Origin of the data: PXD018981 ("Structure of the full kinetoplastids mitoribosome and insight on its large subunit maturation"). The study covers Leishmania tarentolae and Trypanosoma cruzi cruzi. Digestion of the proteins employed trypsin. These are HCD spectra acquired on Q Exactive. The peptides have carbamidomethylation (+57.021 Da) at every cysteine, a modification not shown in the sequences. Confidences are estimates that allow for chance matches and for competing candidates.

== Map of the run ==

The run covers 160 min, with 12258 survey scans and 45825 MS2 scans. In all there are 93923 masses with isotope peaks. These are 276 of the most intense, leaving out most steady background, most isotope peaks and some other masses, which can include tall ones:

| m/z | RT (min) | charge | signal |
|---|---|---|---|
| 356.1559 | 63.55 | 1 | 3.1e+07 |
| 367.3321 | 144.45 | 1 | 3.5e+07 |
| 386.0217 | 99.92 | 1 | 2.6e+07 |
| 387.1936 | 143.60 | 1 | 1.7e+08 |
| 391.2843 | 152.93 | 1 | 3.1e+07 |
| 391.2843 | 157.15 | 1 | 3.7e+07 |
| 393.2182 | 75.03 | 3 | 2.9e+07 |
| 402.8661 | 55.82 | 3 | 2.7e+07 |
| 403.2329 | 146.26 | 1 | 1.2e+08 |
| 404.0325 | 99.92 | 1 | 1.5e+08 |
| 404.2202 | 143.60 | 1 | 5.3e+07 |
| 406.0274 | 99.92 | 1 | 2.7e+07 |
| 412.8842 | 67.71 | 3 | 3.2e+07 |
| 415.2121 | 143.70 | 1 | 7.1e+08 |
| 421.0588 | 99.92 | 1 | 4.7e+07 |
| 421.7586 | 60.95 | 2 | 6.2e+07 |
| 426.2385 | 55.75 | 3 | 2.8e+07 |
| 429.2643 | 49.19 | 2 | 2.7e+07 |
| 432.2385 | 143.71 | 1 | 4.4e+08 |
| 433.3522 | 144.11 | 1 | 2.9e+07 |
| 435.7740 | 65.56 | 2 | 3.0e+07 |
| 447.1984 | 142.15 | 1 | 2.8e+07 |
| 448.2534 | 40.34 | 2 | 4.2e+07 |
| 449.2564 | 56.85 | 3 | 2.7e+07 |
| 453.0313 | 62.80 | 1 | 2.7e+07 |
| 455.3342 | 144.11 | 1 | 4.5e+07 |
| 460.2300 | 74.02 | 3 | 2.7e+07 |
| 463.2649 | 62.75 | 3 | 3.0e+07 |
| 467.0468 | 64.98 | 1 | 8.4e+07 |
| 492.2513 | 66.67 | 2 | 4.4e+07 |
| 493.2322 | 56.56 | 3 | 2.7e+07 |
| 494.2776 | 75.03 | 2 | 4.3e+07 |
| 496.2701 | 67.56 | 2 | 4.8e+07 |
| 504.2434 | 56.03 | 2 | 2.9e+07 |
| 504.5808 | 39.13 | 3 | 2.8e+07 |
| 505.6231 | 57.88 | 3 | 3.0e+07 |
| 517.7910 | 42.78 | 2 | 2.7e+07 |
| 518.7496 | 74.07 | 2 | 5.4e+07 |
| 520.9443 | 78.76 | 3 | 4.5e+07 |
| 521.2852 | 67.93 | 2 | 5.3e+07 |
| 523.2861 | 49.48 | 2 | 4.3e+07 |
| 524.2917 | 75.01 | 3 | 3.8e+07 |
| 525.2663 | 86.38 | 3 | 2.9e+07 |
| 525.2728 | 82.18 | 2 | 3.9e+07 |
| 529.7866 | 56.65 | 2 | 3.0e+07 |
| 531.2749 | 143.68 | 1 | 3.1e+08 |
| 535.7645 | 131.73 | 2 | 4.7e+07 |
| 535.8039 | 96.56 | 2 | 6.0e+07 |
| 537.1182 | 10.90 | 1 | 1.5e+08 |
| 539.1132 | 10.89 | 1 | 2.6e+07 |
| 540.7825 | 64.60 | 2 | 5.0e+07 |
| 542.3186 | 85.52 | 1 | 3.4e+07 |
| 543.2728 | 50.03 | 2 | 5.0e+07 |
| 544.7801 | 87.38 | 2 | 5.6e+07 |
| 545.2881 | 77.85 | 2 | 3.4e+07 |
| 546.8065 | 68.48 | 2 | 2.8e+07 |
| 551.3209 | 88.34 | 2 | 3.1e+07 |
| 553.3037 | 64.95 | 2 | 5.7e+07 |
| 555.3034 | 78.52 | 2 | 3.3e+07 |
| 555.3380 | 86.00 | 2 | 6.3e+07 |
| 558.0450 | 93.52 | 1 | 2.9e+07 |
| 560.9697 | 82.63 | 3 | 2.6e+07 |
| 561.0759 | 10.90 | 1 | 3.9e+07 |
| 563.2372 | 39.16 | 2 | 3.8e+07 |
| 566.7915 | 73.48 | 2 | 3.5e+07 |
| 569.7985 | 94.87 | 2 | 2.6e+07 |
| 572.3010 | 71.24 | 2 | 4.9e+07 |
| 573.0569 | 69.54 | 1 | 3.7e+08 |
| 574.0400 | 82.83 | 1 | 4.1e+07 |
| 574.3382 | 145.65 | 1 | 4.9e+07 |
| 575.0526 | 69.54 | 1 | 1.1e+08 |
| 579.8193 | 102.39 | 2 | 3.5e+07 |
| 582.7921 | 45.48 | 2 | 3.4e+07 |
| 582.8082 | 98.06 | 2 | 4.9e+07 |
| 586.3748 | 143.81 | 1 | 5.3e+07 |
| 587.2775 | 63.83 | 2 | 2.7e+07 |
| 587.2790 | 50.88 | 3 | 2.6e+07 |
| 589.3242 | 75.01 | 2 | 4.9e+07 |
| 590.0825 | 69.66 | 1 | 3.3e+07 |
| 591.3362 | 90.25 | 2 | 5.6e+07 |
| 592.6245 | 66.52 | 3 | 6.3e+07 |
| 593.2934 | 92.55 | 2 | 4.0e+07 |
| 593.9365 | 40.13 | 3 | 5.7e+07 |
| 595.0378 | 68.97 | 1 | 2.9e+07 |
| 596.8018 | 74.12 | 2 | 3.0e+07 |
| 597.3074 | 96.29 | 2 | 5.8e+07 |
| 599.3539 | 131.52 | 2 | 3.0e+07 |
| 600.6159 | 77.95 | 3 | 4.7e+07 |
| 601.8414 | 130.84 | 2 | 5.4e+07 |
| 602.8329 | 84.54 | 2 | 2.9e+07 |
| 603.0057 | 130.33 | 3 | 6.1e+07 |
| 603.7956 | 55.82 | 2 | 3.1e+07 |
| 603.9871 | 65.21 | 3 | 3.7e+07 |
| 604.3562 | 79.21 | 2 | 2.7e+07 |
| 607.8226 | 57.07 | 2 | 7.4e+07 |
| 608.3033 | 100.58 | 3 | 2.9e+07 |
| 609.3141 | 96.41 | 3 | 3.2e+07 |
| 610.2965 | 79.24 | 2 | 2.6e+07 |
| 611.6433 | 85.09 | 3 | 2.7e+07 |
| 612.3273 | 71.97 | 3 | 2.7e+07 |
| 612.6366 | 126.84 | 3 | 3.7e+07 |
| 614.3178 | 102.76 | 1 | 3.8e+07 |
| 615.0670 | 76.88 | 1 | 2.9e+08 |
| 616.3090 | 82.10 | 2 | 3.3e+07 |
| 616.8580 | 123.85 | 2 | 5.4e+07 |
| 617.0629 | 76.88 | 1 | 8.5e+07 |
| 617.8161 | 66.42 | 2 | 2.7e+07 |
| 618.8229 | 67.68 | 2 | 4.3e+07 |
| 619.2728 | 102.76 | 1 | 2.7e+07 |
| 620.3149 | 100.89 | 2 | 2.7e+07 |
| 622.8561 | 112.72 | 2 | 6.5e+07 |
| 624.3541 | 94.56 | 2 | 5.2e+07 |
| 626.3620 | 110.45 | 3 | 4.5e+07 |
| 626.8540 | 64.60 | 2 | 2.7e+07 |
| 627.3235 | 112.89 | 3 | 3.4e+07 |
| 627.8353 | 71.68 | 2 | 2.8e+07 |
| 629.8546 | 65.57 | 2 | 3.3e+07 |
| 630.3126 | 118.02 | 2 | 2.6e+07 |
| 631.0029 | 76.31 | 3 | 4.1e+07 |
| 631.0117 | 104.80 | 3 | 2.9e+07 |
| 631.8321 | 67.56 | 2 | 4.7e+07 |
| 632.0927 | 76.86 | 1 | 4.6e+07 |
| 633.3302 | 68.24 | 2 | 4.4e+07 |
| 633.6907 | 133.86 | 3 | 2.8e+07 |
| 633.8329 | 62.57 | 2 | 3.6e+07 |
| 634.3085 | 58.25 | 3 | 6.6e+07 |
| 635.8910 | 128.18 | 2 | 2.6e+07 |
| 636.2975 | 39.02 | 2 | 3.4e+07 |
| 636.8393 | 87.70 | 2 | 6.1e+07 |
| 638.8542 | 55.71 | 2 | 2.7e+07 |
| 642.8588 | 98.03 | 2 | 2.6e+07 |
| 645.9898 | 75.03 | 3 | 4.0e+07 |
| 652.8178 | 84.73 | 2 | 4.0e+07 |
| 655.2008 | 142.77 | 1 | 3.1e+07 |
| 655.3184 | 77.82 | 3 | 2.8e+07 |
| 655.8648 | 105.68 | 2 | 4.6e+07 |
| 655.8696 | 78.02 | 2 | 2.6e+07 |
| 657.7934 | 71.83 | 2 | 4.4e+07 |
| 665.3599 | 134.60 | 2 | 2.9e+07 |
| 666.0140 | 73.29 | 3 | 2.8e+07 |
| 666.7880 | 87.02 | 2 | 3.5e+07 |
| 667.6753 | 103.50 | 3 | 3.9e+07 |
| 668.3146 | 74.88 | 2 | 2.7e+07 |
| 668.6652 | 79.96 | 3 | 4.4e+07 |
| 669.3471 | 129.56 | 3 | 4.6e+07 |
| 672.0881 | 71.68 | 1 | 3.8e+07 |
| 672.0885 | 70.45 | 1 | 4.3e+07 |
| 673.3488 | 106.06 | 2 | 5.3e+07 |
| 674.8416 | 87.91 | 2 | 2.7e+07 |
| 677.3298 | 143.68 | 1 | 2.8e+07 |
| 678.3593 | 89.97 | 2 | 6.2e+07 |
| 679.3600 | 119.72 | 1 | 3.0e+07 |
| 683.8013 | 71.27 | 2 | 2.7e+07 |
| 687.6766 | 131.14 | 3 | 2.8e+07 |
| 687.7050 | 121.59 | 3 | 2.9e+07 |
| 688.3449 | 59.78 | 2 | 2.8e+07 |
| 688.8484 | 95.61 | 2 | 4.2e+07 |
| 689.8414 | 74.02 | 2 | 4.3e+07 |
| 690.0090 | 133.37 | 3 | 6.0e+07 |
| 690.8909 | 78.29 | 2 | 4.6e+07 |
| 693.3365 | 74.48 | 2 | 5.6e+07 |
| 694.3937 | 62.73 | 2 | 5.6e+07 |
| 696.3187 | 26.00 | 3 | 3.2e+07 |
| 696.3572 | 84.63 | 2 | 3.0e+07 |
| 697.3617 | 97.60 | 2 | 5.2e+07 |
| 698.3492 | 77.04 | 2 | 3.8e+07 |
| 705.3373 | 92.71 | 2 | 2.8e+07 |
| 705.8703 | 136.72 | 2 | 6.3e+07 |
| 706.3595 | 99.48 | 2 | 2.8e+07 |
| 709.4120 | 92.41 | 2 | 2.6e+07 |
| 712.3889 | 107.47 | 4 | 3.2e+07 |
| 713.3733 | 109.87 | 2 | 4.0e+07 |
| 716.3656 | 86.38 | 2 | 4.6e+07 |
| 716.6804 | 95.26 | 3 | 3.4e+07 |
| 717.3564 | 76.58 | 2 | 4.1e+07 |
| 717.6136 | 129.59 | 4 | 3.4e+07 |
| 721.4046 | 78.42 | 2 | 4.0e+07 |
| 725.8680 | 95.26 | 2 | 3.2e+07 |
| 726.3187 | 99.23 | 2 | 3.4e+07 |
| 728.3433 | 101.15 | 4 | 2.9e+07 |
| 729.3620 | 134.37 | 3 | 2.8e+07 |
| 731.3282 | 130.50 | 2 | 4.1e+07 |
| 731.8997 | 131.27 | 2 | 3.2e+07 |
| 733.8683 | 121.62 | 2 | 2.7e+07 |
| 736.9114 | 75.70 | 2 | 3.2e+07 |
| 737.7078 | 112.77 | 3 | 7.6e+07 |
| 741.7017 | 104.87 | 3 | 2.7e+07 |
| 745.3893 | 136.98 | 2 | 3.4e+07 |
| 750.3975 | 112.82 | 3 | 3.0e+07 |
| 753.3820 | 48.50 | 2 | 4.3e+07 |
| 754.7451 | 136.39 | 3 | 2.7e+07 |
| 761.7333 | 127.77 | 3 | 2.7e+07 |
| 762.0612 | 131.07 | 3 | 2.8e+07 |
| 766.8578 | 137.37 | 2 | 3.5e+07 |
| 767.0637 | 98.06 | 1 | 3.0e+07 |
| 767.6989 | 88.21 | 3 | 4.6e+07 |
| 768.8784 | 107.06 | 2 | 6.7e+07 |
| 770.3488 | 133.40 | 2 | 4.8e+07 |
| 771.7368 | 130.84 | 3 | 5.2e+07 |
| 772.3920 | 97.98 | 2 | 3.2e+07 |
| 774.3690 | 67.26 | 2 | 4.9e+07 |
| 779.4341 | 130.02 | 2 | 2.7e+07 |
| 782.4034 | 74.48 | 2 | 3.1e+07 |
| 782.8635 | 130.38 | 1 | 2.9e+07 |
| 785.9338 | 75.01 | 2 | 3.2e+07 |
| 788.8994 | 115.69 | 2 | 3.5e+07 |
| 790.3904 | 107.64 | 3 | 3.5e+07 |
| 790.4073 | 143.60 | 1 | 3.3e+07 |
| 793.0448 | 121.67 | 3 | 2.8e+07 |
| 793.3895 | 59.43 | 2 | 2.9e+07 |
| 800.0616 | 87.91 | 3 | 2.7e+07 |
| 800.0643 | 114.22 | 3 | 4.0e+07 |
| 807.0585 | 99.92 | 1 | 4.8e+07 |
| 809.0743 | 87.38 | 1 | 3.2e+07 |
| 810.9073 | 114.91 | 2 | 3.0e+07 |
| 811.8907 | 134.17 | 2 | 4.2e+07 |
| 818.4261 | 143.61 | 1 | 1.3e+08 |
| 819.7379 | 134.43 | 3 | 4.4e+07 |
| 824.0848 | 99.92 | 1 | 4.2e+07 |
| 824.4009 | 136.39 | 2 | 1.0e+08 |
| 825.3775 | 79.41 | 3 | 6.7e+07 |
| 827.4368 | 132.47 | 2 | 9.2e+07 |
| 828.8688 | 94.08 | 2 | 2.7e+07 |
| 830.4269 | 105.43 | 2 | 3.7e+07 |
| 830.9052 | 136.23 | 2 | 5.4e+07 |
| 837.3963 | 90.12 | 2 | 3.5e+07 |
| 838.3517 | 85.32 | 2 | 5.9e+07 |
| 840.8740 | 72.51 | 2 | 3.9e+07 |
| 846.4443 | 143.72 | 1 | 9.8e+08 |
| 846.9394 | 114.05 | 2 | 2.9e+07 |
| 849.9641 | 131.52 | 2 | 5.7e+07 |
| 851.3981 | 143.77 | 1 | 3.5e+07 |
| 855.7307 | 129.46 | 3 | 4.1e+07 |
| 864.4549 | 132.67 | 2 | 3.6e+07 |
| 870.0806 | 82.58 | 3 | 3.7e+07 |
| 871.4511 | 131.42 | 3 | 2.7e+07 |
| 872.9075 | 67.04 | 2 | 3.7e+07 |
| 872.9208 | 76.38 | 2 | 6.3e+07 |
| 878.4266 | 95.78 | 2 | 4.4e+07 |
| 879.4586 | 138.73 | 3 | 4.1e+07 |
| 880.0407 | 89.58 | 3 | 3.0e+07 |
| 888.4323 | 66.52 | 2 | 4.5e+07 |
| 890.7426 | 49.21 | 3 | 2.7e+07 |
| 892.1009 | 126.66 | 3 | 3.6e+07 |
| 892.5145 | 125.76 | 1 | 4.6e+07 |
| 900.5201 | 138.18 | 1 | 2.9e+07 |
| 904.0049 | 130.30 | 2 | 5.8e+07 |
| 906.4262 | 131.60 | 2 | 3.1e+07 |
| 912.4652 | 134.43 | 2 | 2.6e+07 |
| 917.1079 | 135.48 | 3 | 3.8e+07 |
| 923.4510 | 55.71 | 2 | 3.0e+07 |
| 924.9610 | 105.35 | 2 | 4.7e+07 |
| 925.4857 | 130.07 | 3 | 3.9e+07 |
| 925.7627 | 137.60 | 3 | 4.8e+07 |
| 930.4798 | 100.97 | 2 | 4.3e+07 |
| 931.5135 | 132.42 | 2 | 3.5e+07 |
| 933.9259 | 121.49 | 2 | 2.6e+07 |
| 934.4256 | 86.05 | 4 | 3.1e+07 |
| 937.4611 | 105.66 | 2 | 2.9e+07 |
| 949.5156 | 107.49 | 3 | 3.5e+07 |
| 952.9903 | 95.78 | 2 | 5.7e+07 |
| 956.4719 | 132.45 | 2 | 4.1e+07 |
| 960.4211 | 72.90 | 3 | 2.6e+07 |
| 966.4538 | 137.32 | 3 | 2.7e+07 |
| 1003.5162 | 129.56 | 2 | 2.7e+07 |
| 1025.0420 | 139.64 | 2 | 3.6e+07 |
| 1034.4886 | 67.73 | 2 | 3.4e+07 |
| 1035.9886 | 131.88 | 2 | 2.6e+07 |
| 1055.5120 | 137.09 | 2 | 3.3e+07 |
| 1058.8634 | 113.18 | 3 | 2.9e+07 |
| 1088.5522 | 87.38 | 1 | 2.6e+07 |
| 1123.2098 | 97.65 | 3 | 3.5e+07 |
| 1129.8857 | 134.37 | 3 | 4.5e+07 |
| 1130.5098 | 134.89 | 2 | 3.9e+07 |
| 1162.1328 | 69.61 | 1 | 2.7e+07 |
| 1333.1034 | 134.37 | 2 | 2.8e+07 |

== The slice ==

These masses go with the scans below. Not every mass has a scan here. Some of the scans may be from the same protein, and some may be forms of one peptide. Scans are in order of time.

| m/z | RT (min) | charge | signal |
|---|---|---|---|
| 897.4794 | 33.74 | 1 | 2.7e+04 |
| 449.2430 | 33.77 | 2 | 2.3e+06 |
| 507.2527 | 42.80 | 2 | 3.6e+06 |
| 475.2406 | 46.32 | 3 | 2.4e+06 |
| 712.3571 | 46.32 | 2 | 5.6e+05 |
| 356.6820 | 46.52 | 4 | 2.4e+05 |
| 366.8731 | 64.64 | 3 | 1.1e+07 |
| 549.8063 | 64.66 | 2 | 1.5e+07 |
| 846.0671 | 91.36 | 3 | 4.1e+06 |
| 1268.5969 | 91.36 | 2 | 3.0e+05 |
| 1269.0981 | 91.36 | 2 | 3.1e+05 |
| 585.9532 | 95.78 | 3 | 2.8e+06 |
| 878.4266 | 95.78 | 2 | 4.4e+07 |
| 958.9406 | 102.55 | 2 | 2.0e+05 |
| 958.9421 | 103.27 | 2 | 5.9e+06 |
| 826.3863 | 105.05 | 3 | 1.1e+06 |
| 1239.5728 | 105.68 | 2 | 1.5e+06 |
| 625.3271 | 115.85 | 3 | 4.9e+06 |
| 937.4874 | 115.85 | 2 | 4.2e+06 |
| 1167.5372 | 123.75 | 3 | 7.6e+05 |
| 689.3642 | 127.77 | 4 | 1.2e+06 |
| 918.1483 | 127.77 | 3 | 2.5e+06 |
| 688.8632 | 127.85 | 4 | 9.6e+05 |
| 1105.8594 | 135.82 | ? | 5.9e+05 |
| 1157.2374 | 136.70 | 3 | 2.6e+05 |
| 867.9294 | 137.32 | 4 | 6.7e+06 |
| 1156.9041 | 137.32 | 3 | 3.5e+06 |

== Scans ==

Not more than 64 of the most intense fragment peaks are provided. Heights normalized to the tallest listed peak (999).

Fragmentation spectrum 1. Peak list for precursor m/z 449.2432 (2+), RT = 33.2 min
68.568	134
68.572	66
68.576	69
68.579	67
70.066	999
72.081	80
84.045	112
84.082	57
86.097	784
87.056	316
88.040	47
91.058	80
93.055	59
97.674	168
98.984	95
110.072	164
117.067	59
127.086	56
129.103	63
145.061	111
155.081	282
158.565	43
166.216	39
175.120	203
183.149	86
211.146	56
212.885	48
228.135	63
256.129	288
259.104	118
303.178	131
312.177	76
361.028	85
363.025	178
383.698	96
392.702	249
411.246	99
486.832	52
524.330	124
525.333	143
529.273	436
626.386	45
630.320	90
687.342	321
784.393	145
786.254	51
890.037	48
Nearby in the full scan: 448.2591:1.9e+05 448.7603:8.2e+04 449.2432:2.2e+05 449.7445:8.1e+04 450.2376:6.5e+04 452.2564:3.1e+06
Fragment matches:
m/z 175.120: y1 +R
m/z 303.178: y2 +Q
m/z 529.273: y4 +PE
m/z 630.320: y5 +T
m/z 687.342: y6 +G
m/z 784.393: y7 +P
m/z 392.702: y7 2+
m/z 211.146: b2 +IP
m/z 383.698: y7-H2O 2+
m/z 183.149: a2
m/z 127.086: int PG-CO
m/z 155.081: int PG
m/z 256.129: int PGT
m/z 70.066: imm(P)
m/z 84.045: imm(E-H2O)
m/z 86.097: imm(L/I)
Possible identities:
1) IPGTPEQR | confident
Source protein: Uncharacterized protein (LtaPh_1301300, A0A640KC34)

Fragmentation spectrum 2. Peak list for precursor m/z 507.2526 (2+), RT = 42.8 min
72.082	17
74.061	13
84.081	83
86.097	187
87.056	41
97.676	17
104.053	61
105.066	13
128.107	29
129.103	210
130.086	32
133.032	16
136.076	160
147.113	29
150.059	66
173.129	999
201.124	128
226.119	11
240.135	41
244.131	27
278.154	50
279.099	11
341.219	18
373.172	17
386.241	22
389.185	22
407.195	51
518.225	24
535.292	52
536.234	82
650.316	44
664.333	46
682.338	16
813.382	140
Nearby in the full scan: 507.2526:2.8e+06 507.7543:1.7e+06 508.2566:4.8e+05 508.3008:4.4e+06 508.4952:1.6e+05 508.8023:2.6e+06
Fragment matches:
m/z 150.059: y1 +M
m/z 278.154: y2 +K
m/z 407.195: y3 +E
m/z 535.292: y4 +K
m/z 650.316: y5 +D
m/z 813.382: y6 +Y
m/z 201.124: b2 +SI
m/z 389.185: y3-H2O
m/z 173.129: a2
m/z 244.131: int DK
m/z 279.099: int YD
m/z 373.172: int DKE
m/z 386.241: int KEK
m/z 536.234: int YDKE
m/z 84.081: imm(K-NH3)
m/z 86.097: imm(L/I)
m/z 104.053: imm(M)
m/z 136.076: imm(Y)
Possible identities:
1) SIYDKEKM | confident
Source protein: 2-oxoisovalerate dehydrogenase subunit alpha (LtaPh_2116300, A0A640KG17)

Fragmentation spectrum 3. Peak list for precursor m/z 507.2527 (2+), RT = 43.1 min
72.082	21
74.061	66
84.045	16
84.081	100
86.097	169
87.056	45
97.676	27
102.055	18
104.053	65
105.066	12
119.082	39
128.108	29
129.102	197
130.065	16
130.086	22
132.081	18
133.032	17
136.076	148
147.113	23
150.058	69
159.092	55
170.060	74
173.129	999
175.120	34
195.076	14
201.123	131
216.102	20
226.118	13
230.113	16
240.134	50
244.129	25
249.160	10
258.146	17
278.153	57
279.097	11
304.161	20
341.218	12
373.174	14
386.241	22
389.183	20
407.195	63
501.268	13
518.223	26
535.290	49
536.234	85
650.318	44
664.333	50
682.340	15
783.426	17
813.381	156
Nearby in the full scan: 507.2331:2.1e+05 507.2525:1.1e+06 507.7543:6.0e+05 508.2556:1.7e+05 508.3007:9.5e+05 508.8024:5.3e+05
The same precursor as scan 2 and at about the same time. Shared peaks include scan 2's b2, y1, y2, y3, y4, y5 and y6.
Fragment matches:
m/z 150.058: y1 +M
m/z 278.153: y2 +K
m/z 407.195: y3 +E
m/z 535.290: y4 +K
m/z 650.318: y5 +D
m/z 813.381: y6 +Y
m/z 201.123: b2 +SI
m/z 304.161: b5 2+ +YDK
m/z 389.183: y3-H2O
m/z 173.129: a2
m/z 240.134: int KE-H2O
m/z 244.129: int DK
m/z 258.146: int KE
m/z 279.097: int YD
m/z 373.174: int DKE
m/z 386.241: int KEK
m/z 501.268: int DKEK
m/z 536.234: int YDKE
m/z 84.045: imm(E-H2O)
m/z 84.081: imm(K-NH3)
m/z 86.097: imm(L/I)
m/z 102.055: imm(E)
m/z 104.053: imm(M)
m/z 136.076: imm(Y)
Possible identities:
1) SIYDKEKM | confident
Source protein: 2-oxoisovalerate dehydrogenase subunit alpha (LtaPh_2116300, A0A640KG17)

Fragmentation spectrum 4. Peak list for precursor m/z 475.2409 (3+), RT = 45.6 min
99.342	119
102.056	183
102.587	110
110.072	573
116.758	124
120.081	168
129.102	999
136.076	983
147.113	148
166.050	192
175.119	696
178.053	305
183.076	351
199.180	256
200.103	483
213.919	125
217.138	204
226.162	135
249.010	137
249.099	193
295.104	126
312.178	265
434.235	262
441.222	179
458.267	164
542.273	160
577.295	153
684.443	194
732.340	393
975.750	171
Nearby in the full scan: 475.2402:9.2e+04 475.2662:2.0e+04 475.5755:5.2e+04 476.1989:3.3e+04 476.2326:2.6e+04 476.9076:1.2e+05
Fragment matches:
m/z 175.119: y1 +R
m/z 312.178: y2 +H
m/z 441.222: y3 +E
m/z 732.340: y5 +YQ
m/z 200.103: b2 +AQ
m/z 183.076: b2-NH3
m/z 102.056: imm(E)
m/z 110.072: imm(H)
m/z 136.076: imm(Y)
Possible identities:
1) AQLLEHYQEHR | confident
Source protein: 2-oxoisovalerate dehydrogenase subunit alpha (LtaPh_2116300, A0A640KG17)

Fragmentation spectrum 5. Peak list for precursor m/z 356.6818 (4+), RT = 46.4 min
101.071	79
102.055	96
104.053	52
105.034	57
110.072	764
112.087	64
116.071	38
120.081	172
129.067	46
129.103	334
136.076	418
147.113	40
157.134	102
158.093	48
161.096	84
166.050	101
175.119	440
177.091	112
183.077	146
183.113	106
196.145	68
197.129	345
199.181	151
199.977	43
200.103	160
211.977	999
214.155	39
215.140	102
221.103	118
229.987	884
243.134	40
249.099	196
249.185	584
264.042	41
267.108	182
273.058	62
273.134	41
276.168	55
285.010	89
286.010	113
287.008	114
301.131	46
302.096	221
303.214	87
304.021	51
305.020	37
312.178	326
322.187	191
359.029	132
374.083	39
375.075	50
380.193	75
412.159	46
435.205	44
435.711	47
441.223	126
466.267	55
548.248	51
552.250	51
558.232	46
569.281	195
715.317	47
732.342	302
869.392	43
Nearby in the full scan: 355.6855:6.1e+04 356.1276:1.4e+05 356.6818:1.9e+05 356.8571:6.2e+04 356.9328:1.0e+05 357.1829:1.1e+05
Same neutral mass as scan 4, in a different charge state. Shared peaks include scan 4's b2, y1, y2, y3 and y5.
Fragment matches:
m/z 175.119: y1 +R
m/z 312.178: y2 +H
m/z 441.223: y3 +E
m/z 569.281: y4 +Q
m/z 732.342: y5 +Y
m/z 869.392: y6 +H
m/z 435.205: y6 2+
m/z 200.103: b2 +AQ
m/z 158.093: y1-NH3
m/z 552.250: y4-NH3
m/z 715.317: y5-NH3
m/z 183.077: b2-NH3
m/z 380.193: int LEH
m/z 558.232: int EHYQ
m/z 101.071: imm(Q)
m/z 102.055: imm(E)
m/z 110.072: imm(H)
m/z 112.087: imm(R-NH3)
m/z 136.076: imm(Y)
Possible identities:
1) AQLLEHYQEHR | confident
Source protein: 2-oxoisovalerate dehydrogenase subunit alpha (LtaPh_2116300, A0A640KG17)

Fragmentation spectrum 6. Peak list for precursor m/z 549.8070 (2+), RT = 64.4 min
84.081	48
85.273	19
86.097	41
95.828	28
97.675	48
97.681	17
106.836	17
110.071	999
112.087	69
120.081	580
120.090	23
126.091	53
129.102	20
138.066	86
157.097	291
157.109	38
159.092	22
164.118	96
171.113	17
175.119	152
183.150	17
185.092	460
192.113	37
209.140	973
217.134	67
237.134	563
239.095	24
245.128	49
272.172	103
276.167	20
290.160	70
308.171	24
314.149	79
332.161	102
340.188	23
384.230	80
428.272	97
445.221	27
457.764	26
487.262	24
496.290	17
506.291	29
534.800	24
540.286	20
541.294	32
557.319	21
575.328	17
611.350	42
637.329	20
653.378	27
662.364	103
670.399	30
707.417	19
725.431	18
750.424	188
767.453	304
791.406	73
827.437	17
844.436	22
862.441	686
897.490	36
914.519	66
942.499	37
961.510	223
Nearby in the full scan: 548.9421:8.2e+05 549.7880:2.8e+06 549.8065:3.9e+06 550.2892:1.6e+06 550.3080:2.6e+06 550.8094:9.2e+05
Fragment matches:
m/z 175.119: y1 +R
m/z 272.172: y2 +P
m/z 428.272: y3 +R
m/z 557.319: y4 +E
m/z 670.399: y5 +L
m/z 767.453: y6 +P
m/z 384.230: y6 2+
m/z 914.519: y7 +F
m/z 457.764: y7 2+
m/z 506.291: y8 2+ +P
m/z 185.092: b2 +SP
m/z 332.161: b3 +F
m/z 827.437: b7
m/z 157.109: y1-H2O
m/z 540.286: y4-NH3
m/z 653.378: y5-NH3
m/z 750.424: y6-NH3
m/z 897.490: y7-NH3
m/z 314.149: b3-H2O
m/z 157.097: a2
m/z 541.294: precursor-NH3 2+
m/z 340.188: int PLE
m/z 496.290: int PLER
m/z 86.097: imm(L/I)
m/z 112.087: imm(R-NH3)
m/z 120.081: imm(F)
Possible identities:
1) SPFPLERPR | confident
Source protein: Uncharacterized protein (LtaPh_1301300, A0A640KC34)
Apparently also in the isolation window: HVAESLWTR, 2+, precursor 549.79. Ions: b2 237.134, y2 276.167, b3 308.171, y4 575.328, b6 637.329, y5 662.364, y6 791.406, y7 862.441, y8 961.510

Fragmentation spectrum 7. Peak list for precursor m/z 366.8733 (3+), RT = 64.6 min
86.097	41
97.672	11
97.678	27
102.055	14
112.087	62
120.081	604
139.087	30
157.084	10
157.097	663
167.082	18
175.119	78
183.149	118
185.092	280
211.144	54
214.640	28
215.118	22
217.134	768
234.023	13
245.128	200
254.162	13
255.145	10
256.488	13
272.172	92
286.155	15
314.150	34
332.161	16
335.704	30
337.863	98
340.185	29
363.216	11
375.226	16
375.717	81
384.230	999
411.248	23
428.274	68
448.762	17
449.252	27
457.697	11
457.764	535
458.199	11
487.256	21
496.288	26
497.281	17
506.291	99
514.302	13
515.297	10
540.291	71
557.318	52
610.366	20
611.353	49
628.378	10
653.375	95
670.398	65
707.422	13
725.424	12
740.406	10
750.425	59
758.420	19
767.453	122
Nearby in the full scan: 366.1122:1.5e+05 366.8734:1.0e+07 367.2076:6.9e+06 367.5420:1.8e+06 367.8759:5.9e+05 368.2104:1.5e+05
Same neutral mass as scan 6, at another charge and at about the same time. Shared peaks include that scan's y2, y3, y4, y5, y6, y6 2+, y7 2+ and y8 2+.
Fragment matches:
m/z 175.119: y1 +R
m/z 272.172: y2 +P
m/z 428.274: y3 +R
m/z 214.640: y3 2+
m/z 557.318: y4 +E
m/z 670.398: y5 +L
m/z 335.704: y5 2+
m/z 767.453: y6 +P
m/z 384.230: y6 2+
m/z 256.488: y6 3+
m/z 457.764: y7 2+ +F
m/z 506.291: y8 2+ +P
m/z 337.863: y8 3+
m/z 185.092: b2 +SP
m/z 332.161: b3 +F
m/z 254.162: y2-H2O
m/z 255.145: y2-NH3
m/z 411.248: y3-NH3
m/z 540.291: y4-NH3
m/z 653.375: y5-NH3
m/z 750.425: y6-NH3
m/z 375.226: y6-H2O 2+
m/z 375.717: y6-NH3 2+
m/z 448.762: y7-H2O 2+
m/z 449.252: y7-NH3 2+
m/z 497.281: y8-H2O 2+
m/z 167.082: b2-H2O
m/z 314.150: b3-H2O
m/z 157.097: a2
m/z 183.149: int PL-CO
m/z 211.144: int PL
m/z 217.134: int PF-CO
m/z 245.128: int PF
m/z 340.185: int PLE
m/z 487.256: int FPLE
m/z 496.288: int PLER
m/z 740.406: int PFPLER
m/z 86.097: imm(L/I)
m/z 102.055: imm(E)
m/z 112.087: imm(R-NH3)
m/z 120.081: imm(F)
Possible identities:
1) SPFPLERPR | confident
Source protein: Uncharacterized protein (LtaPh_1301300, A0A640KC34)

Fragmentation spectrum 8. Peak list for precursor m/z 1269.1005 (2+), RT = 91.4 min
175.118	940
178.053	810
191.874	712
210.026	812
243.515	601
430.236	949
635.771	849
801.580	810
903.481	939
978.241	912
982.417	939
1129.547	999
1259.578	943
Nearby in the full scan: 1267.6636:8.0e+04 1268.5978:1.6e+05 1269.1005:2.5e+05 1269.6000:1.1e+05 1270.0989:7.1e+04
Fragment matches:
m/z 175.118: y1 +R
m/z 430.236: y4 +PSA
m/z 903.481: y9
m/z 1129.547: y11 +PE
m/z 982.417: b9
m/z 1259.578: precursor-H2O 2+
Possible identities:
1) SSYTGERNSPWAAPEAAPAYPSAR picked at isotope +1 | possible
Source protein: Uncharacterized protein (LtaPh_1301300, A0A640KC34), if the peptide is right

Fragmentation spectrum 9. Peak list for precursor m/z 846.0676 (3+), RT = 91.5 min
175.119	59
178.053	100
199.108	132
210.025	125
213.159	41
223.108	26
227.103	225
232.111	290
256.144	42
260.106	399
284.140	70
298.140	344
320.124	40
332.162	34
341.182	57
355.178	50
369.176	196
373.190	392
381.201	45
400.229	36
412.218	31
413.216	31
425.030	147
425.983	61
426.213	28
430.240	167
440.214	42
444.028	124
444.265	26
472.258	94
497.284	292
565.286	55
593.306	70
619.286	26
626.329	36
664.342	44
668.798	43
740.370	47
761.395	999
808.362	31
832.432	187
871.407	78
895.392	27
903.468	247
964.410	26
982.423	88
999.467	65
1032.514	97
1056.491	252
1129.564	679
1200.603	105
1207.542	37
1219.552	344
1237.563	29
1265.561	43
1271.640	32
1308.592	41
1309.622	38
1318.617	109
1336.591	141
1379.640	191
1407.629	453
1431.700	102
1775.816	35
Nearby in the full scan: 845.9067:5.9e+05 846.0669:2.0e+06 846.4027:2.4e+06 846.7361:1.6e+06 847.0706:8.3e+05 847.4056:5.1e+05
Fragment matches:
m/z 175.119: y1 +R
m/z 430.240: y4 +PSA
m/z 593.306: y5 +Y
m/z 664.342: y6 +A
m/z 761.395: y7 +P
m/z 381.201: y7 2+
m/z 832.432: y8 +A
m/z 903.468: y9 +A
m/z 1032.514: y10 +E
m/z 1129.564: y11 +P
m/z 565.286: y11 2+
m/z 1200.603: y12 +A
m/z 1271.640: y13 +A
m/z 895.392: b8
m/z 982.423: b9 +S
m/z 1265.561: b11 +PW
m/z 1336.591: b12 +A
m/z 668.798: b12 2+
m/z 1407.629: b13 +A
m/z 413.216: y4-NH3
m/z 320.124: b3-H2O
m/z 964.410: b9-H2O
m/z 808.362: b15-H2O 2+
m/z 1237.563: a11
m/z 1308.592: a12
m/z 1379.640: a13
m/z 199.108: int PE-CO
m/z 227.103: int PE
m/z 256.144: int PW-CO
m/z 284.140: int PW
m/z 298.140: int APE
m/z 332.162: int PAY
m/z 355.178: int PWA
m/z 369.176: int AAPE
m/z 426.213: int PWAA
Possible identities:
1) SSYTGERNSPWAAPEAAPAYPSAR | confident
Source protein: Uncharacterized protein (LtaPh_1301300, A0A640KC34)

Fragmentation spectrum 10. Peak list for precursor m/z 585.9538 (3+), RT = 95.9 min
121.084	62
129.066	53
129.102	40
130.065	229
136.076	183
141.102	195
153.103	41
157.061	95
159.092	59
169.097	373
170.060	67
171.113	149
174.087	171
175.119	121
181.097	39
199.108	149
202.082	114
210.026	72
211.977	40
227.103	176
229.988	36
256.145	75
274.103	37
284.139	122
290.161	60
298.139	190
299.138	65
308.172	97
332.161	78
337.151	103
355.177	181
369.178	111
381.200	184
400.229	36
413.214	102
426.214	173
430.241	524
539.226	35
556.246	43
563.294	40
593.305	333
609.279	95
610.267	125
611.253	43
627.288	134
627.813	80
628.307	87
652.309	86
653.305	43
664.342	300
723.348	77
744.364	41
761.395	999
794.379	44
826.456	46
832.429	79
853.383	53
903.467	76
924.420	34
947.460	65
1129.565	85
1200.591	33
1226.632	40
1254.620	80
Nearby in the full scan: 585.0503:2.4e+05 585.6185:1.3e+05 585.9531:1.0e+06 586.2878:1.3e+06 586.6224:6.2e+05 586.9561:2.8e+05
Against scan 9, the neutral mass is about 780.34 Da lighter. The peaks in common include scan 9's y5, y6, y7, y7 2+, y8, y9, y11 and y12. Moved by the same mass: that scan's b9 to 202.082 (b2 here), b12 to 556.246 (b5 here), b13 to 627.288 (b6 here).
Fragment matches:
m/z 175.119: y1 +R
m/z 430.241: y4 +PSA
m/z 593.305: y5 +Y
m/z 664.342: y6 +A
m/z 761.395: y7 +P
m/z 381.200: y7 2+
m/z 832.429: y8 +A
m/z 903.467: y9 +A
m/z 1129.565: y11 +PE
m/z 1200.591: y12 +A
m/z 202.082: b2 +NS
m/z 299.138: b3 +P
m/z 556.246: b5 +WA
m/z 627.288: b6 +A
m/z 853.383: b8 +PE
m/z 924.420: b9 +A
m/z 413.214: y4-NH3
m/z 744.364: y7-NH3
m/z 1254.620: y13-NH3
m/z 627.813: y13-NH3 2+
m/z 539.226: b5-NH3
m/z 609.279: b6-H2O
m/z 610.267: b6-NH3
m/z 174.087: a2
m/z 141.102: int AP-CO
m/z 169.097: int AP
m/z 199.108: int PE-CO
m/z 227.103: int PE
m/z 256.145: int PW-CO
m/z 284.139: int PW
m/z 298.139: int APE
m/z 332.161: int PAY
m/z 355.177: int PWA
m/z 369.178: int AAPE
m/z 426.214: int PWAA
m/z 652.309: int PWAAPE
m/z 136.076: imm(Y)
m/z 159.092: imm(W)
Possible identities:
1) NSPWAAPEAAPAYPSAR | confident
Source protein: Uncharacterized protein (LtaPh_1301300, A0A640KC34)

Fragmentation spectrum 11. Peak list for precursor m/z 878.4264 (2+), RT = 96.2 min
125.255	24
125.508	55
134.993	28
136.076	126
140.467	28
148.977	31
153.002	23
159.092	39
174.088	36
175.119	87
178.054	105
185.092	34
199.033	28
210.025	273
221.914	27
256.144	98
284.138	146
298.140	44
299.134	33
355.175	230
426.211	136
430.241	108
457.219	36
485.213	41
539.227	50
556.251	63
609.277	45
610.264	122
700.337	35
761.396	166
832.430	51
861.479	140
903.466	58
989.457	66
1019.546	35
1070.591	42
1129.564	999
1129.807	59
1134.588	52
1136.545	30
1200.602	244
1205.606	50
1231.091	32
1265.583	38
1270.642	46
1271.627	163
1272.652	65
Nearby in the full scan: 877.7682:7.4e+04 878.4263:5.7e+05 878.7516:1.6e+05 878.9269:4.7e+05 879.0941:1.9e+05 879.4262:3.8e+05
Same neutral mass as scan 10, at another charge and at about the same time. Shared peaks include that scan's b5, y1, y4, y7, y8, y9, y11 and y12.
Fragment matches:
m/z 175.119: y1 +R
m/z 430.241: y4 +PSA
m/z 761.396: y7 +PAY
m/z 832.430: y8 +A
m/z 903.466: y9 +A
m/z 1129.564: y11 +PE
m/z 1200.602: y12 +A
m/z 1271.627: y13 +A
m/z 299.134: b3 +NSP
m/z 485.213: b4 +W
m/z 556.251: b5 +A
m/z 539.227: b5-NH3
m/z 609.277: b6-H2O
m/z 610.264: b6-NH3
m/z 174.088: a2
m/z 457.219: a4
m/z 185.092: int SP
m/z 256.144: int PW-CO
m/z 284.138: int PW
m/z 298.140: int APE
m/z 355.175: int PWA
m/z 426.211: int PWAA
m/z 136.076: imm(Y)
m/z 159.092: imm(W)
Possible identities:
1) NSPWAAPEAAPAYPSAR | confident
Source protein: Uncharacterized protein (LtaPh_1301300, A0A640KC34)
Apparently also in the isolation window: YGPSREIADFEYADGTPSSISSKR, 3+, precursor 878.42. Ions: y8 861.479, y10 1019.546, y12 1205.606, b11 1265.583

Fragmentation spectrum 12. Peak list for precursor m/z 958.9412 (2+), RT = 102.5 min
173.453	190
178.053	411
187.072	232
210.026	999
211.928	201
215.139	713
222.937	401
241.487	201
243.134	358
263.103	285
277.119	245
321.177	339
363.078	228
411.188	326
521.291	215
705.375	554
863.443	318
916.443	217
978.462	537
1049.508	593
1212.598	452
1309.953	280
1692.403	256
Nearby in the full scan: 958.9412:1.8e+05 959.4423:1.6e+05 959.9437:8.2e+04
Fragment matches:
m/z 321.177: y3 +SSK
m/z 521.291: y5 +SI
m/z 705.375: y7 +PS
m/z 863.443: y9 +GT
m/z 978.462: y10 +D
m/z 1049.508: y11 +A
m/z 243.134: b2 +EI
m/z 411.188: b4-H2O
m/z 215.139: a2
m/z 187.072: int AD
m/z 263.103: int DF
m/z 277.119: int FE
Possible identities:
1) EIADFEYADGTPSSISSK | probable
Source protein: Uncharacterized protein (LtaPh_1301300, A0A640KC34)

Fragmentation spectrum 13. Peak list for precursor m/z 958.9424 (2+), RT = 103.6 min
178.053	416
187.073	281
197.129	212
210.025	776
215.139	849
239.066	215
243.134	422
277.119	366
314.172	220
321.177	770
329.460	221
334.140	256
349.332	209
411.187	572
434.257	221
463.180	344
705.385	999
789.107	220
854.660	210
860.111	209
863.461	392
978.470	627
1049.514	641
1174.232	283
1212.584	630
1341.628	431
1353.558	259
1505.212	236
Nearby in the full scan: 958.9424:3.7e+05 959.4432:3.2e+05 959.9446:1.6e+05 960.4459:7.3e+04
Same precursor as scan 12. Shared peaks include scan 12's b2, y3, y7, y9, y10 and y11.
Fragment matches:
m/z 321.177: y3 +SSK
m/z 434.257: y4 +I
m/z 705.385: y7 +PSS
m/z 863.461: y9 +GT
m/z 978.470: y10 +D
m/z 1049.514: y11 +A
m/z 1212.584: y12 +Y
m/z 1341.628: y13 +E
m/z 243.134: b2 +EI
m/z 314.172: b3 +A
m/z 411.187: b4-H2O
m/z 215.139: a2
m/z 187.073: int AD
m/z 277.119: int FE
m/z 334.140: int ADF
Possible identities:
1) EIADFEYADGTPSSISSK | confident
Source protein: Uncharacterized protein (LtaPh_1301300, A0A640KC34)

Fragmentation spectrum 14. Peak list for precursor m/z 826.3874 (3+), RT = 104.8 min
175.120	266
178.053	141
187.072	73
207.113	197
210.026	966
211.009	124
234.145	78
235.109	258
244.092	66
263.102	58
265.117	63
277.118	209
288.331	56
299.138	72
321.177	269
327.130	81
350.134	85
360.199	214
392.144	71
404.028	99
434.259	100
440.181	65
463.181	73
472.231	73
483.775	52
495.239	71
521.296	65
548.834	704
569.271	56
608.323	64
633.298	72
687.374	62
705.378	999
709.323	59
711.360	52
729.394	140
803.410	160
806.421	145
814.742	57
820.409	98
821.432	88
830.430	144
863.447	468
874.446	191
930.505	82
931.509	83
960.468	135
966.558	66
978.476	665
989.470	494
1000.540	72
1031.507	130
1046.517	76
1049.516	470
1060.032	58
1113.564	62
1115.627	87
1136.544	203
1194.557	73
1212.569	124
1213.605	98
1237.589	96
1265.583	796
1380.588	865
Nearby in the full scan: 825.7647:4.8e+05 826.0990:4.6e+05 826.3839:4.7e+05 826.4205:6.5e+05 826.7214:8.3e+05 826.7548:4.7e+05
Compared with scan 13, this peptide measures about 560.27 Da heavier. The peaks in common include that scan's y3, y4, y7, y9, y10, y11 and y12. Moved by the same mass: that scan's b2 to 803.410 (b7 here), b3 to 874.446 (b8 here).
Fragment matches:
m/z 234.145: y2 +SK
m/z 321.177: y3 +S
m/z 434.259: y4 +I
m/z 521.296: y5 +S
m/z 608.323: y6 +S
m/z 705.378: y7 +P
m/z 806.421: y8 +T
m/z 863.447: y9 +G
m/z 978.476: y10 +D
m/z 1049.516: y11 +A
m/z 1212.569: y12 +Y
m/z 803.410: b7
m/z 874.446: b8 +A
m/z 989.470: b9 +D
m/z 495.239: b9 2+
m/z 1136.544: b10 +F
m/z 1265.583: b11 +E
m/z 633.298: b11 2+
m/z 687.374: y7-H2O
m/z 960.468: y10-H2O
m/z 1031.507: y11-H2O
m/z 1194.557: y12-H2O
m/z 1237.589: a11
m/z 187.072: int AD
m/z 207.113: int YA-CO
m/z 235.109: int YA
m/z 244.092: int ADG
m/z 263.102: int DF
m/z 277.118: int FE
m/z 350.134: int YAD
m/z 392.144: int DFE
m/z 440.181: int FEY
m/z 463.181: int ADFE
Possible identities:
1) YGPSREIADFEYADGTPSSISSK | confident
Source protein: Uncharacterized protein (LtaPh_1301300, A0A640KC34)

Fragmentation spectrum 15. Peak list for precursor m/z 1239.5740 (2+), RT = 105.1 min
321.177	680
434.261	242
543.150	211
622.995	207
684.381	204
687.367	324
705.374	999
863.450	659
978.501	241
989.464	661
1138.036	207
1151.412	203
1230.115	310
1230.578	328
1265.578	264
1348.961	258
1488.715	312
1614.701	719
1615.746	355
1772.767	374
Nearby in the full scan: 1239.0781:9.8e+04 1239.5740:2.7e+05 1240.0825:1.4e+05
Fragment matches:
m/z 321.177: y3 +SSK
m/z 434.261: y4 +I
m/z 705.374: y7 +PSS
m/z 863.450: y9 +GT
m/z 1488.715: y14
m/z 989.464: b9
m/z 1265.578: b11 +FE
m/z 1614.701: b14 +YAD
m/z 1772.767: b16 +GT
m/z 687.367: y7-H2O
m/z 1230.578: precursor-NH3 2+
Possible identities:
1) YGPSREIADFEYADGTPSSISSK picked at isotope +1 | probable
Source protein: Uncharacterized protein (LtaPh_1301300, A0A640KC34)

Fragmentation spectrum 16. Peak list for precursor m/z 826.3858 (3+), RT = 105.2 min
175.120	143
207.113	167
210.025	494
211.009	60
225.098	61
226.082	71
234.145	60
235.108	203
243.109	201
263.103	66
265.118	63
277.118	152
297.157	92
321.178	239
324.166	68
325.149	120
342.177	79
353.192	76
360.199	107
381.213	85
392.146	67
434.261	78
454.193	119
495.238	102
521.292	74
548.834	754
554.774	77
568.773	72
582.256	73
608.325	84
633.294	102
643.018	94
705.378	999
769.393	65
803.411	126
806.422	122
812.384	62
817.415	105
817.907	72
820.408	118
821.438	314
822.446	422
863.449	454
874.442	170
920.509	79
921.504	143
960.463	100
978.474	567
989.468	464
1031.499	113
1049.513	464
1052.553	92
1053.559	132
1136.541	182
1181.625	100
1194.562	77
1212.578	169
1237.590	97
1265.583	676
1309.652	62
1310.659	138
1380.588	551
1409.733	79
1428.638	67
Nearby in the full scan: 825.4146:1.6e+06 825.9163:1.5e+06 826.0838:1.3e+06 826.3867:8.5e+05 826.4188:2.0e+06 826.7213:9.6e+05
Same precursor as scan 14 and at about the same time. Recurring here: scan 14's y5, y6, y7, y8, y9, y10, y11 and y12.
Fragment matches:
m/z 234.145: y2 +SK
m/z 321.178: y3 +S
m/z 434.261: y4 +I
m/z 521.292: y5 +S
m/z 608.325: y6 +S
m/z 705.378: y7 +P
m/z 353.192: y7 2+
m/z 806.422: y8 +T
m/z 863.449: y9 +G
m/z 978.474: y10 +D
m/z 1049.513: y11 +A
m/z 1212.578: y12 +Y
m/z 803.411: b7
m/z 874.442: b8 +A
m/z 989.468: b9 +D
m/z 495.238: b9 2+
m/z 1136.541: b10 +F
m/z 568.773: b10 2+
m/z 1265.583: b11 +E
m/z 633.294: b11 2+
m/z 1428.638: b12 +Y
m/z 960.463: y10-H2O
m/z 1031.499: y11-H2O
m/z 1194.562: y12-H2O
m/z 1237.590: a11
m/z 207.113: int YA-CO
m/z 235.108: int YA
m/z 263.103: int DF
m/z 277.118: int FE
m/z 392.146: int DFE
Possible identities:
1) YGPSREIADFEYADGTPSSISSK | confident
Source protein: Uncharacterized protein (LtaPh_1301300, A0A640KC34)

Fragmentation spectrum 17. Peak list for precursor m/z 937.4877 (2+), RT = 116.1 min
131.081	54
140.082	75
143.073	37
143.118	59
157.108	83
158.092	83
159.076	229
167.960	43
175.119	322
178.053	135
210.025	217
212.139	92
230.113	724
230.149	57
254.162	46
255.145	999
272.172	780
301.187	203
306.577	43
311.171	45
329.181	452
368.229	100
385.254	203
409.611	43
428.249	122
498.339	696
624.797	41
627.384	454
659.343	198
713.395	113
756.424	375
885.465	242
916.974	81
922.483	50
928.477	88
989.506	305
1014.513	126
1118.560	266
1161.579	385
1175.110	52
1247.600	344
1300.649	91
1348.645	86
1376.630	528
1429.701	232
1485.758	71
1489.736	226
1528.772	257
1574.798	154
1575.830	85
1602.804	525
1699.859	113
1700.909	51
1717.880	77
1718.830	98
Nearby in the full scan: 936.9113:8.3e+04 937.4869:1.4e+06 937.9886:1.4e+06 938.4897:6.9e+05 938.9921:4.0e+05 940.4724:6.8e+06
Fragment matches:
m/z 175.119: y1 +R
m/z 272.172: y2 +P
m/z 385.254: y3 +L
m/z 498.339: y4 +L
m/z 627.384: y5 +E
m/z 756.424: y6 +E
m/z 885.465: y7 +E
m/z 1014.513: y8 +E
m/z 1161.579: y9 +F
m/z 659.343: y10 2+ +R
m/z 159.076: b2 +SA
m/z 230.113: b3 +A
m/z 329.181: b4 +V
m/z 428.249: b5 +V
m/z 713.395: b7 +ER
m/z 989.506: b9 +FE
m/z 1118.560: b10 +E
m/z 1247.600: b11 +E
m/z 1376.630: b12 +E
m/z 1489.736: b13 +L
m/z 1602.804: b14 +L
m/z 1699.859: b15 +P
m/z 157.108: y1-H2O
m/z 158.092: y1-NH3
m/z 254.162: y2-H2O
m/z 255.145: y2-NH3
m/z 368.229: y3-NH3
m/z 1300.649: y10-NH3
m/z 1429.701: y11-NH3
m/z 1528.772: y12-NH3
m/z 311.171: b4-H2O
m/z 131.081: a2
m/z 301.187: a4
m/z 1348.645: a12
m/z 1574.798: a14
m/z 928.477: precursor-H2O 2+
Possible identities:
1) SAAVVERFEEEELLPR | confident
Source protein: Uncharacterized protein (LtaPh_1301300, A0A640KC34)

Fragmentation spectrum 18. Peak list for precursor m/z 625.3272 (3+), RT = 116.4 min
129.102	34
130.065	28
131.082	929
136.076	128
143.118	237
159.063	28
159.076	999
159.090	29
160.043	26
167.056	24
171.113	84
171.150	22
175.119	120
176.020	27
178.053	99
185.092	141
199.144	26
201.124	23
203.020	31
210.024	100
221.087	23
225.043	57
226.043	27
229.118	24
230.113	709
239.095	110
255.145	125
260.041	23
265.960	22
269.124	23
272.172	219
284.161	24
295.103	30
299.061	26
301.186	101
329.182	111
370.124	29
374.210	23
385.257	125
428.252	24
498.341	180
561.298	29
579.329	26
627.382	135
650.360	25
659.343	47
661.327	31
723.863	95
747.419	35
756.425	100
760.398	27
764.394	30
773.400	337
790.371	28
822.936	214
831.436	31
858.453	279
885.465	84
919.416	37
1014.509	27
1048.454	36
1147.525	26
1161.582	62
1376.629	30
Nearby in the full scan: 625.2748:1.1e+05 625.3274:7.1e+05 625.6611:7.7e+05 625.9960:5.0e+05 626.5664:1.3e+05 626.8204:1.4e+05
The same neutral mass as scan 17, at another charge and at about the same time. Recurring here: that scan's y3, y4, y5, y6, y7, y8, y9 and y10 2+.
Fragment matches:
m/z 175.119: y1 +R
m/z 272.172: y2 +P
m/z 385.257: y3 +L
m/z 498.341: y4 +L
m/z 627.382: y5 +E
m/z 756.425: y6 +E
m/z 885.465: y7 +E
m/z 1014.509: y8 +E
m/z 1161.582: y9 +F
m/z 659.343: y10 2+ +R
m/z 723.863: y11 2+ +E
m/z 773.400: y12 2+ +V
m/z 822.936: y13 2+ +V
m/z 858.453: y14 2+ +A
m/z 159.076: b2 +SA
m/z 230.113: b3 +A
m/z 329.182: b4 +V
m/z 428.252: b5 +V
m/z 1376.629: b12
m/z 255.145: y2-NH3
m/z 764.394: y12-H2O 2+
m/z 131.082: a2
m/z 301.186: a4
m/z 143.118: int AV-CO
m/z 171.113: int AV
m/z 171.150: int VV-CO
m/z 199.144: int VV
m/z 201.124: int VE-CO
m/z 229.118: int VE
Possible identities:
1) SAAVVERFEEEELLPR | confident
Source protein: Uncharacterized protein (LtaPh_1301300, A0A640KC34)

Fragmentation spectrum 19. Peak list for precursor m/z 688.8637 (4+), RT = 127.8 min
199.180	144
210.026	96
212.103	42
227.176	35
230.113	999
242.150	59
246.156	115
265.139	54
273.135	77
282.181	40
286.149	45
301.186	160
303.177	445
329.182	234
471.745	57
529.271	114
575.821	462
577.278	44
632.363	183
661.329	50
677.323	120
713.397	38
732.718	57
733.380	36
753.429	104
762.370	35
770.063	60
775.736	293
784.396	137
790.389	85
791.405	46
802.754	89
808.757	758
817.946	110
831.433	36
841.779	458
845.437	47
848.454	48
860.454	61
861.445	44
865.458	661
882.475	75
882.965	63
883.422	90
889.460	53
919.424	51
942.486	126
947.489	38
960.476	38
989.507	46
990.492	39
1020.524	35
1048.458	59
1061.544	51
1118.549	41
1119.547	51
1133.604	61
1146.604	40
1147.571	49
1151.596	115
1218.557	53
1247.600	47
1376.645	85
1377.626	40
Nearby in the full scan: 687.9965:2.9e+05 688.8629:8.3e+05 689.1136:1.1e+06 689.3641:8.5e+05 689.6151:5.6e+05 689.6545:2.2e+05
Compared with scan 17, the neutral mass is about 878.46 Da heavier. The peaks in common include that scan's b3, b4, b7, b9, b10, b11 and b12.
Fragment matches:
m/z 303.177: y2 +QR
m/z 529.271: y4 +PE
m/z 265.139: y4 2+
m/z 784.396: y7 +PGT
m/z 575.821: y10 2+ +PRI
m/z 632.363: y11 2+ +L
m/z 753.429: y13 2+ +EL
m/z 817.946: y14 2+ +E
m/z 882.475: y15 2+ +E
m/z 1020.524: y17 2+ +FE
m/z 732.718: y18 3+ +R
m/z 775.736: y19 3+ +E
m/z 808.757: y20 3+ +V
m/z 841.779: y21 3+ +V
m/z 865.458: y22 3+ +A
m/z 230.113: b3 +SAA
m/z 329.182: b4 +V
m/z 713.397: b7 +VER
m/z 860.454: b8 +F
m/z 989.507: b9 +E
m/z 1118.549: b10 +E
m/z 1247.600: b11 +E
m/z 1376.645: b12 +E
m/z 286.149: y2-NH3
m/z 1133.604: y10-NH3
m/z 212.103: b3-H2O
m/z 301.186: a4
m/z 199.180: int LL-CO
m/z 227.176: int LL
m/z 242.150: int AAV
m/z 1119.547: b10 M+1
Possible identities:
1) SAAVVERFEEEELLPRIPGTPEQR | confident
Source protein: Uncharacterized protein (LtaPh_1301300, A0A640KC34)

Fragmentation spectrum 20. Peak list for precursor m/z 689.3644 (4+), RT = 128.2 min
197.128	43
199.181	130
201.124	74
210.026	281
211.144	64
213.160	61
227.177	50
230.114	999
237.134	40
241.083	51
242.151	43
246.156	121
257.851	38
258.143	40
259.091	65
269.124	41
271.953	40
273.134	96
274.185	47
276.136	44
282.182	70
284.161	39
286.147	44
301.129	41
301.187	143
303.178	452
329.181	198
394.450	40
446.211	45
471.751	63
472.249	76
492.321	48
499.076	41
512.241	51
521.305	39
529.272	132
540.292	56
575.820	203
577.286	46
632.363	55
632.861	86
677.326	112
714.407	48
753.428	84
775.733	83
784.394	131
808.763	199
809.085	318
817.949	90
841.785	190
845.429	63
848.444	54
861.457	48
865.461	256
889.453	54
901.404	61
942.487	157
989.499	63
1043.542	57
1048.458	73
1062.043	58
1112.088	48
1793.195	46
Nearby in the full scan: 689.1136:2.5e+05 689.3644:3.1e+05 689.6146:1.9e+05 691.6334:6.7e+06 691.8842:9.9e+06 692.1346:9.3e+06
Fragment matches:
m/z 303.178: y2 +QR
m/z 529.272: y4 +PE
m/z 784.394: y7 +PGT
m/z 575.820: y10 2+ +PRI
m/z 632.363: y11 2+ +L
m/z 753.428: y13 2+ +EL
m/z 817.949: y14 2+ +E
m/z 775.733: y19 3+
m/z 808.763: y20 3+ +V
m/z 841.785: y21 3+ +V
m/z 865.461: y22 3+ +A
m/z 230.114: b3 +SAA
m/z 329.181: b4 +V
m/z 989.499: b9
m/z 286.147: y2-NH3
m/z 512.241: y4-NH3
m/z 301.187: a4
m/z 199.181: int LL-CO
m/z 211.144: int LP
m/z 227.177: int LL
m/z 241.083: int EE-H2O
m/z 242.151: int AAV
m/z 259.091: int EE
m/z 632.861: y11 2+ M+1
Possible identities:
1) SAAVVERFEEEELLPRIPGTPEQR picked at isotope +2 | confident
Source protein: Uncharacterized protein (LtaPh_1301300, A0A640KC34)

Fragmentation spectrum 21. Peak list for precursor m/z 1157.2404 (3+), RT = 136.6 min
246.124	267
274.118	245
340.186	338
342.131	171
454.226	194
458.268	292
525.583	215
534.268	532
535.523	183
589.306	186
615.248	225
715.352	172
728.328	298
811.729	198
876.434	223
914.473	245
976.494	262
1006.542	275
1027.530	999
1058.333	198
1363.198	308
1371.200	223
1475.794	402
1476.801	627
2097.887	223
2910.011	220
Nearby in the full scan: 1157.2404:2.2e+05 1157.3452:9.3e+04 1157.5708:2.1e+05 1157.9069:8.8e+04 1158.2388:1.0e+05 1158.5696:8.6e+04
Fragment matches:
m/z 534.268: y4
m/z 876.434: y8
m/z 1371.200: y24 2+
m/z 1027.530: y27 3+ +PEI
m/z 274.118: b2 +SW
m/z 615.248: b5 +DPE
m/z 728.328: b6 +I
m/z 246.124: a2
m/z 340.186: int PEI
m/z 342.131: int DPE
Possible identities:
1) SWDPEIPLFLEDVDEFGRPPRPVAGDMVER picked at isotope +1 | possible
Source protein: Uncharacterized protein (LtaPh_1301300, A0A640KC34), if the peptide is right

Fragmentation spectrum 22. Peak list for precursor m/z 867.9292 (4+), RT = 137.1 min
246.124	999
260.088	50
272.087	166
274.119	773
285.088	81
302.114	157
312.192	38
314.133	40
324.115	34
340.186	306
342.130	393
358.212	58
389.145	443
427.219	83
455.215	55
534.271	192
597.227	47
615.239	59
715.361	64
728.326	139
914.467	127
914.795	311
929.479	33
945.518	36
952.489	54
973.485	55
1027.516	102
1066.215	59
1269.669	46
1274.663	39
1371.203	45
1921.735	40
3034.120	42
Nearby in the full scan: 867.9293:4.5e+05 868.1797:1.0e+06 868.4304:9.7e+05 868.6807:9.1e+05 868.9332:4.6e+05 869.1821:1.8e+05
Fragment matches:
m/z 534.271: y4
m/z 973.485: y9
m/z 1371.203: y24 2+
m/z 914.467: y24 3+
m/z 1027.516: y27 3+ +PEI
m/z 274.119: b2 +SW
m/z 389.145: b3 +D
m/z 615.239: b5 +PE
m/z 728.326: b6 +I
m/z 597.227: b5-H2O
m/z 246.124: a2
m/z 302.114: int WD
m/z 340.186: int PEI
m/z 342.130: int DPE
m/z 358.212: int PLF
m/z 455.215: int DPEI
m/z 914.795: y24 3+ M+1
Possible identities:
1) SWDPEIPLFLEDVDEFGRPPRPVAGDMVER | possible
Source protein: Uncharacterized protein (LtaPh_1301300, A0A640KC34), if the peptide is right

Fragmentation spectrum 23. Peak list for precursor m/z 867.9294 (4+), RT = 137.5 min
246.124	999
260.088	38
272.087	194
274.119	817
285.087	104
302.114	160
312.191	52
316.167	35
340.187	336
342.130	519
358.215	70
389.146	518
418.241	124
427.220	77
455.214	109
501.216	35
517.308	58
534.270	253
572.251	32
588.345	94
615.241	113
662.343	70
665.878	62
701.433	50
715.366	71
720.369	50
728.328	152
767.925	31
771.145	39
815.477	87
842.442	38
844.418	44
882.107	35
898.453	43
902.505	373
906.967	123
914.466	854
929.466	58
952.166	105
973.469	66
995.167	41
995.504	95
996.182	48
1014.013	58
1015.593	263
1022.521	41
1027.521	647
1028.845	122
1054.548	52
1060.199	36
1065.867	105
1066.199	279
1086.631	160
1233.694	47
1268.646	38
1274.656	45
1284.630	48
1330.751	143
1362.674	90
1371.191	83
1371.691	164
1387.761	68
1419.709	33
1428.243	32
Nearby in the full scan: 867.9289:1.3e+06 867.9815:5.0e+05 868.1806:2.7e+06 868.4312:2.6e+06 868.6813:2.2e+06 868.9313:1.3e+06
Fragment matches:
m/z 534.270: y4
m/z 973.469: y9
m/z 662.343: y12 2+ +PPR
m/z 842.442: y15 2+ +FGR
m/z 906.967: y16 2+ +E
m/z 1014.013: y18 2+ +VD
m/z 844.418: y22 3+
m/z 882.107: y23 3+ +L
m/z 1371.191: y24 2+ +P
m/z 914.466: y24 3+
m/z 952.166: y25 3+ +I
m/z 995.167: y26 3+ +E
m/z 1027.521: y27 3+ +P
m/z 1065.867: y28 3+ +D
m/z 274.119: b2 +SW
m/z 389.146: b3 +D
m/z 615.241: b5 +PE
m/z 728.328: b6 +I
m/z 898.453: y16-NH3 2+
m/z 1362.674: y24-NH3 2+
m/z 246.124: a2
m/z 302.114: int WD
m/z 340.187: int PEI
m/z 342.130: int DPE
m/z 358.215: int PLF
m/z 455.214: int DPEI
m/z 715.366: int PLFLED
m/z 995.504: y26 3+ M+1
m/z 1066.199: y28 3+ M+1
m/z 1371.691: y24 2+ M+1
Possible identities:
1) SWDPEIPLFLEDVDEFGRPPRPVAGDMVER | probable
Source protein: Uncharacterized protein (LtaPh_1301300, A0A640KC34)

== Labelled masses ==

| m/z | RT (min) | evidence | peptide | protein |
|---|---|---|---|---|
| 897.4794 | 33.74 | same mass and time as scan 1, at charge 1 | IPGTPEQR | Uncharacterized protein (A0A640KC34) |
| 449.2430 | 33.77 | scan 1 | IPGTPEQR | Uncharacterized protein (A0A640KC34) |
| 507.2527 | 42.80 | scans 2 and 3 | SIYDKEKM | 2-oxoisovalerate dehydrogenase subunit alpha (A0A640KG17) |
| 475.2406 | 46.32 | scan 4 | AQLLEHYQEHR | 2-oxoisovalerate dehydrogenase subunit alpha (A0A640KG17) |
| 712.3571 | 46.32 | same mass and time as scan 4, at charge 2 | AQLLEHYQEHR | 2-oxoisovalerate dehydrogenase subunit alpha (A0A640KG17) |
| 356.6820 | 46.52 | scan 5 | AQLLEHYQEHR | 2-oxoisovalerate dehydrogenase subunit alpha (A0A640KG17) |
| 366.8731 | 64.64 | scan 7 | SPFPLERPR | Uncharacterized protein (A0A640KC34) |
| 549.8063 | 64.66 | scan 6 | SPFPLERPR | Uncharacterized protein (A0A640KC34) |
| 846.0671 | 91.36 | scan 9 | SSYTGERNSPWAAPEAAPAYPSAR | Uncharacterized protein (A0A640KC34) |
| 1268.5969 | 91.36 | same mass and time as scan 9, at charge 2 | SSYTGERNSPWAAPEAAPAYPSAR | Uncharacterized protein (A0A640KC34) |
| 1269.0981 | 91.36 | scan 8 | SSYTGERNSPWAAPEAAPAYPSAR picked at isotope +1 (uncertain) | Uncharacterized protein (A0A640KC34), if the peptide is right |
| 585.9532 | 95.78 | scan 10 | NSPWAAPEAAPAYPSAR | Uncharacterized protein (A0A640KC34) |
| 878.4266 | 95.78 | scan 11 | NSPWAAPEAAPAYPSAR | Uncharacterized protein (A0A640KC34) |
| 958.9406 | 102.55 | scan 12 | EIADFEYADGTPSSISSK | Uncharacterized protein (A0A640KC34) |
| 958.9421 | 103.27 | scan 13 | EIADFEYADGTPSSISSK | Uncharacterized protein (A0A640KC34) |
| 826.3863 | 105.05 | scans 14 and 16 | YGPSREIADFEYADGTPSSISSK | Uncharacterized protein (A0A640KC34) |
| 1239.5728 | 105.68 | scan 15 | YGPSREIADFEYADGTPSSISSK picked at isotope +1 | Uncharacterized protein (A0A640KC34) |
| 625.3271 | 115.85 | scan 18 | SAAVVERFEEEELLPR | Uncharacterized protein (A0A640KC34) |
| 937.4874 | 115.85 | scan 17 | SAAVVERFEEEELLPR | Uncharacterized protein (A0A640KC34) |
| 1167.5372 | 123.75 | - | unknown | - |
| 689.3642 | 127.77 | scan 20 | SAAVVERFEEEELLPRIPGTPEQR picked at isotope +2 | Uncharacterized protein (A0A640KC34) |
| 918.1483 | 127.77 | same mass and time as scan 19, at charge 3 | SAAVVERFEEEELLPRIPGTPEQR | Uncharacterized protein (A0A640KC34) |
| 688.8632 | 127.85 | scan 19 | SAAVVERFEEEELLPRIPGTPEQR | Uncharacterized protein (A0A640KC34) |
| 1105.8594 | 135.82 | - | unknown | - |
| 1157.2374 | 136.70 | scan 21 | SWDPEIPLFLEDVDEFGRPPRPVAGDMVER picked at isotope +1 (uncertain) | Uncharacterized protein (A0A640KC34), if the peptide is right |
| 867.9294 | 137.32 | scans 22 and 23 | SWDPEIPLFLEDVDEFGRPPRPVAGDMVER | Uncharacterized protein (A0A640KC34) |
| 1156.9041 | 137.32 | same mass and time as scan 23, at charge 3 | SWDPEIPLFLEDVDEFGRPPRPVAGDMVER | Uncharacterized protein (A0A640KC34) |

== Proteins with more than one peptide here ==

- Scans 1, 6, 7, 9, 10, 11, 12, 13, 14, 15, 16, 17, 18, 19, 20 and 23: 9 peptides of Uncharacterized protein (LtaPh_1301300, A0A640KC34). These scans cover residues 28-60, 81-103 and 121-174 of its 254 residues. Scans 8, 21 and 22 may belong here too.
- Scans 2, 3, 4 and 5: 2 peptides of 2-oxoisovalerate dehydrogenase subunit alpha (LtaPh_2116300, A0A640KG17). These scans cover residues 461-479 of its 479 residues.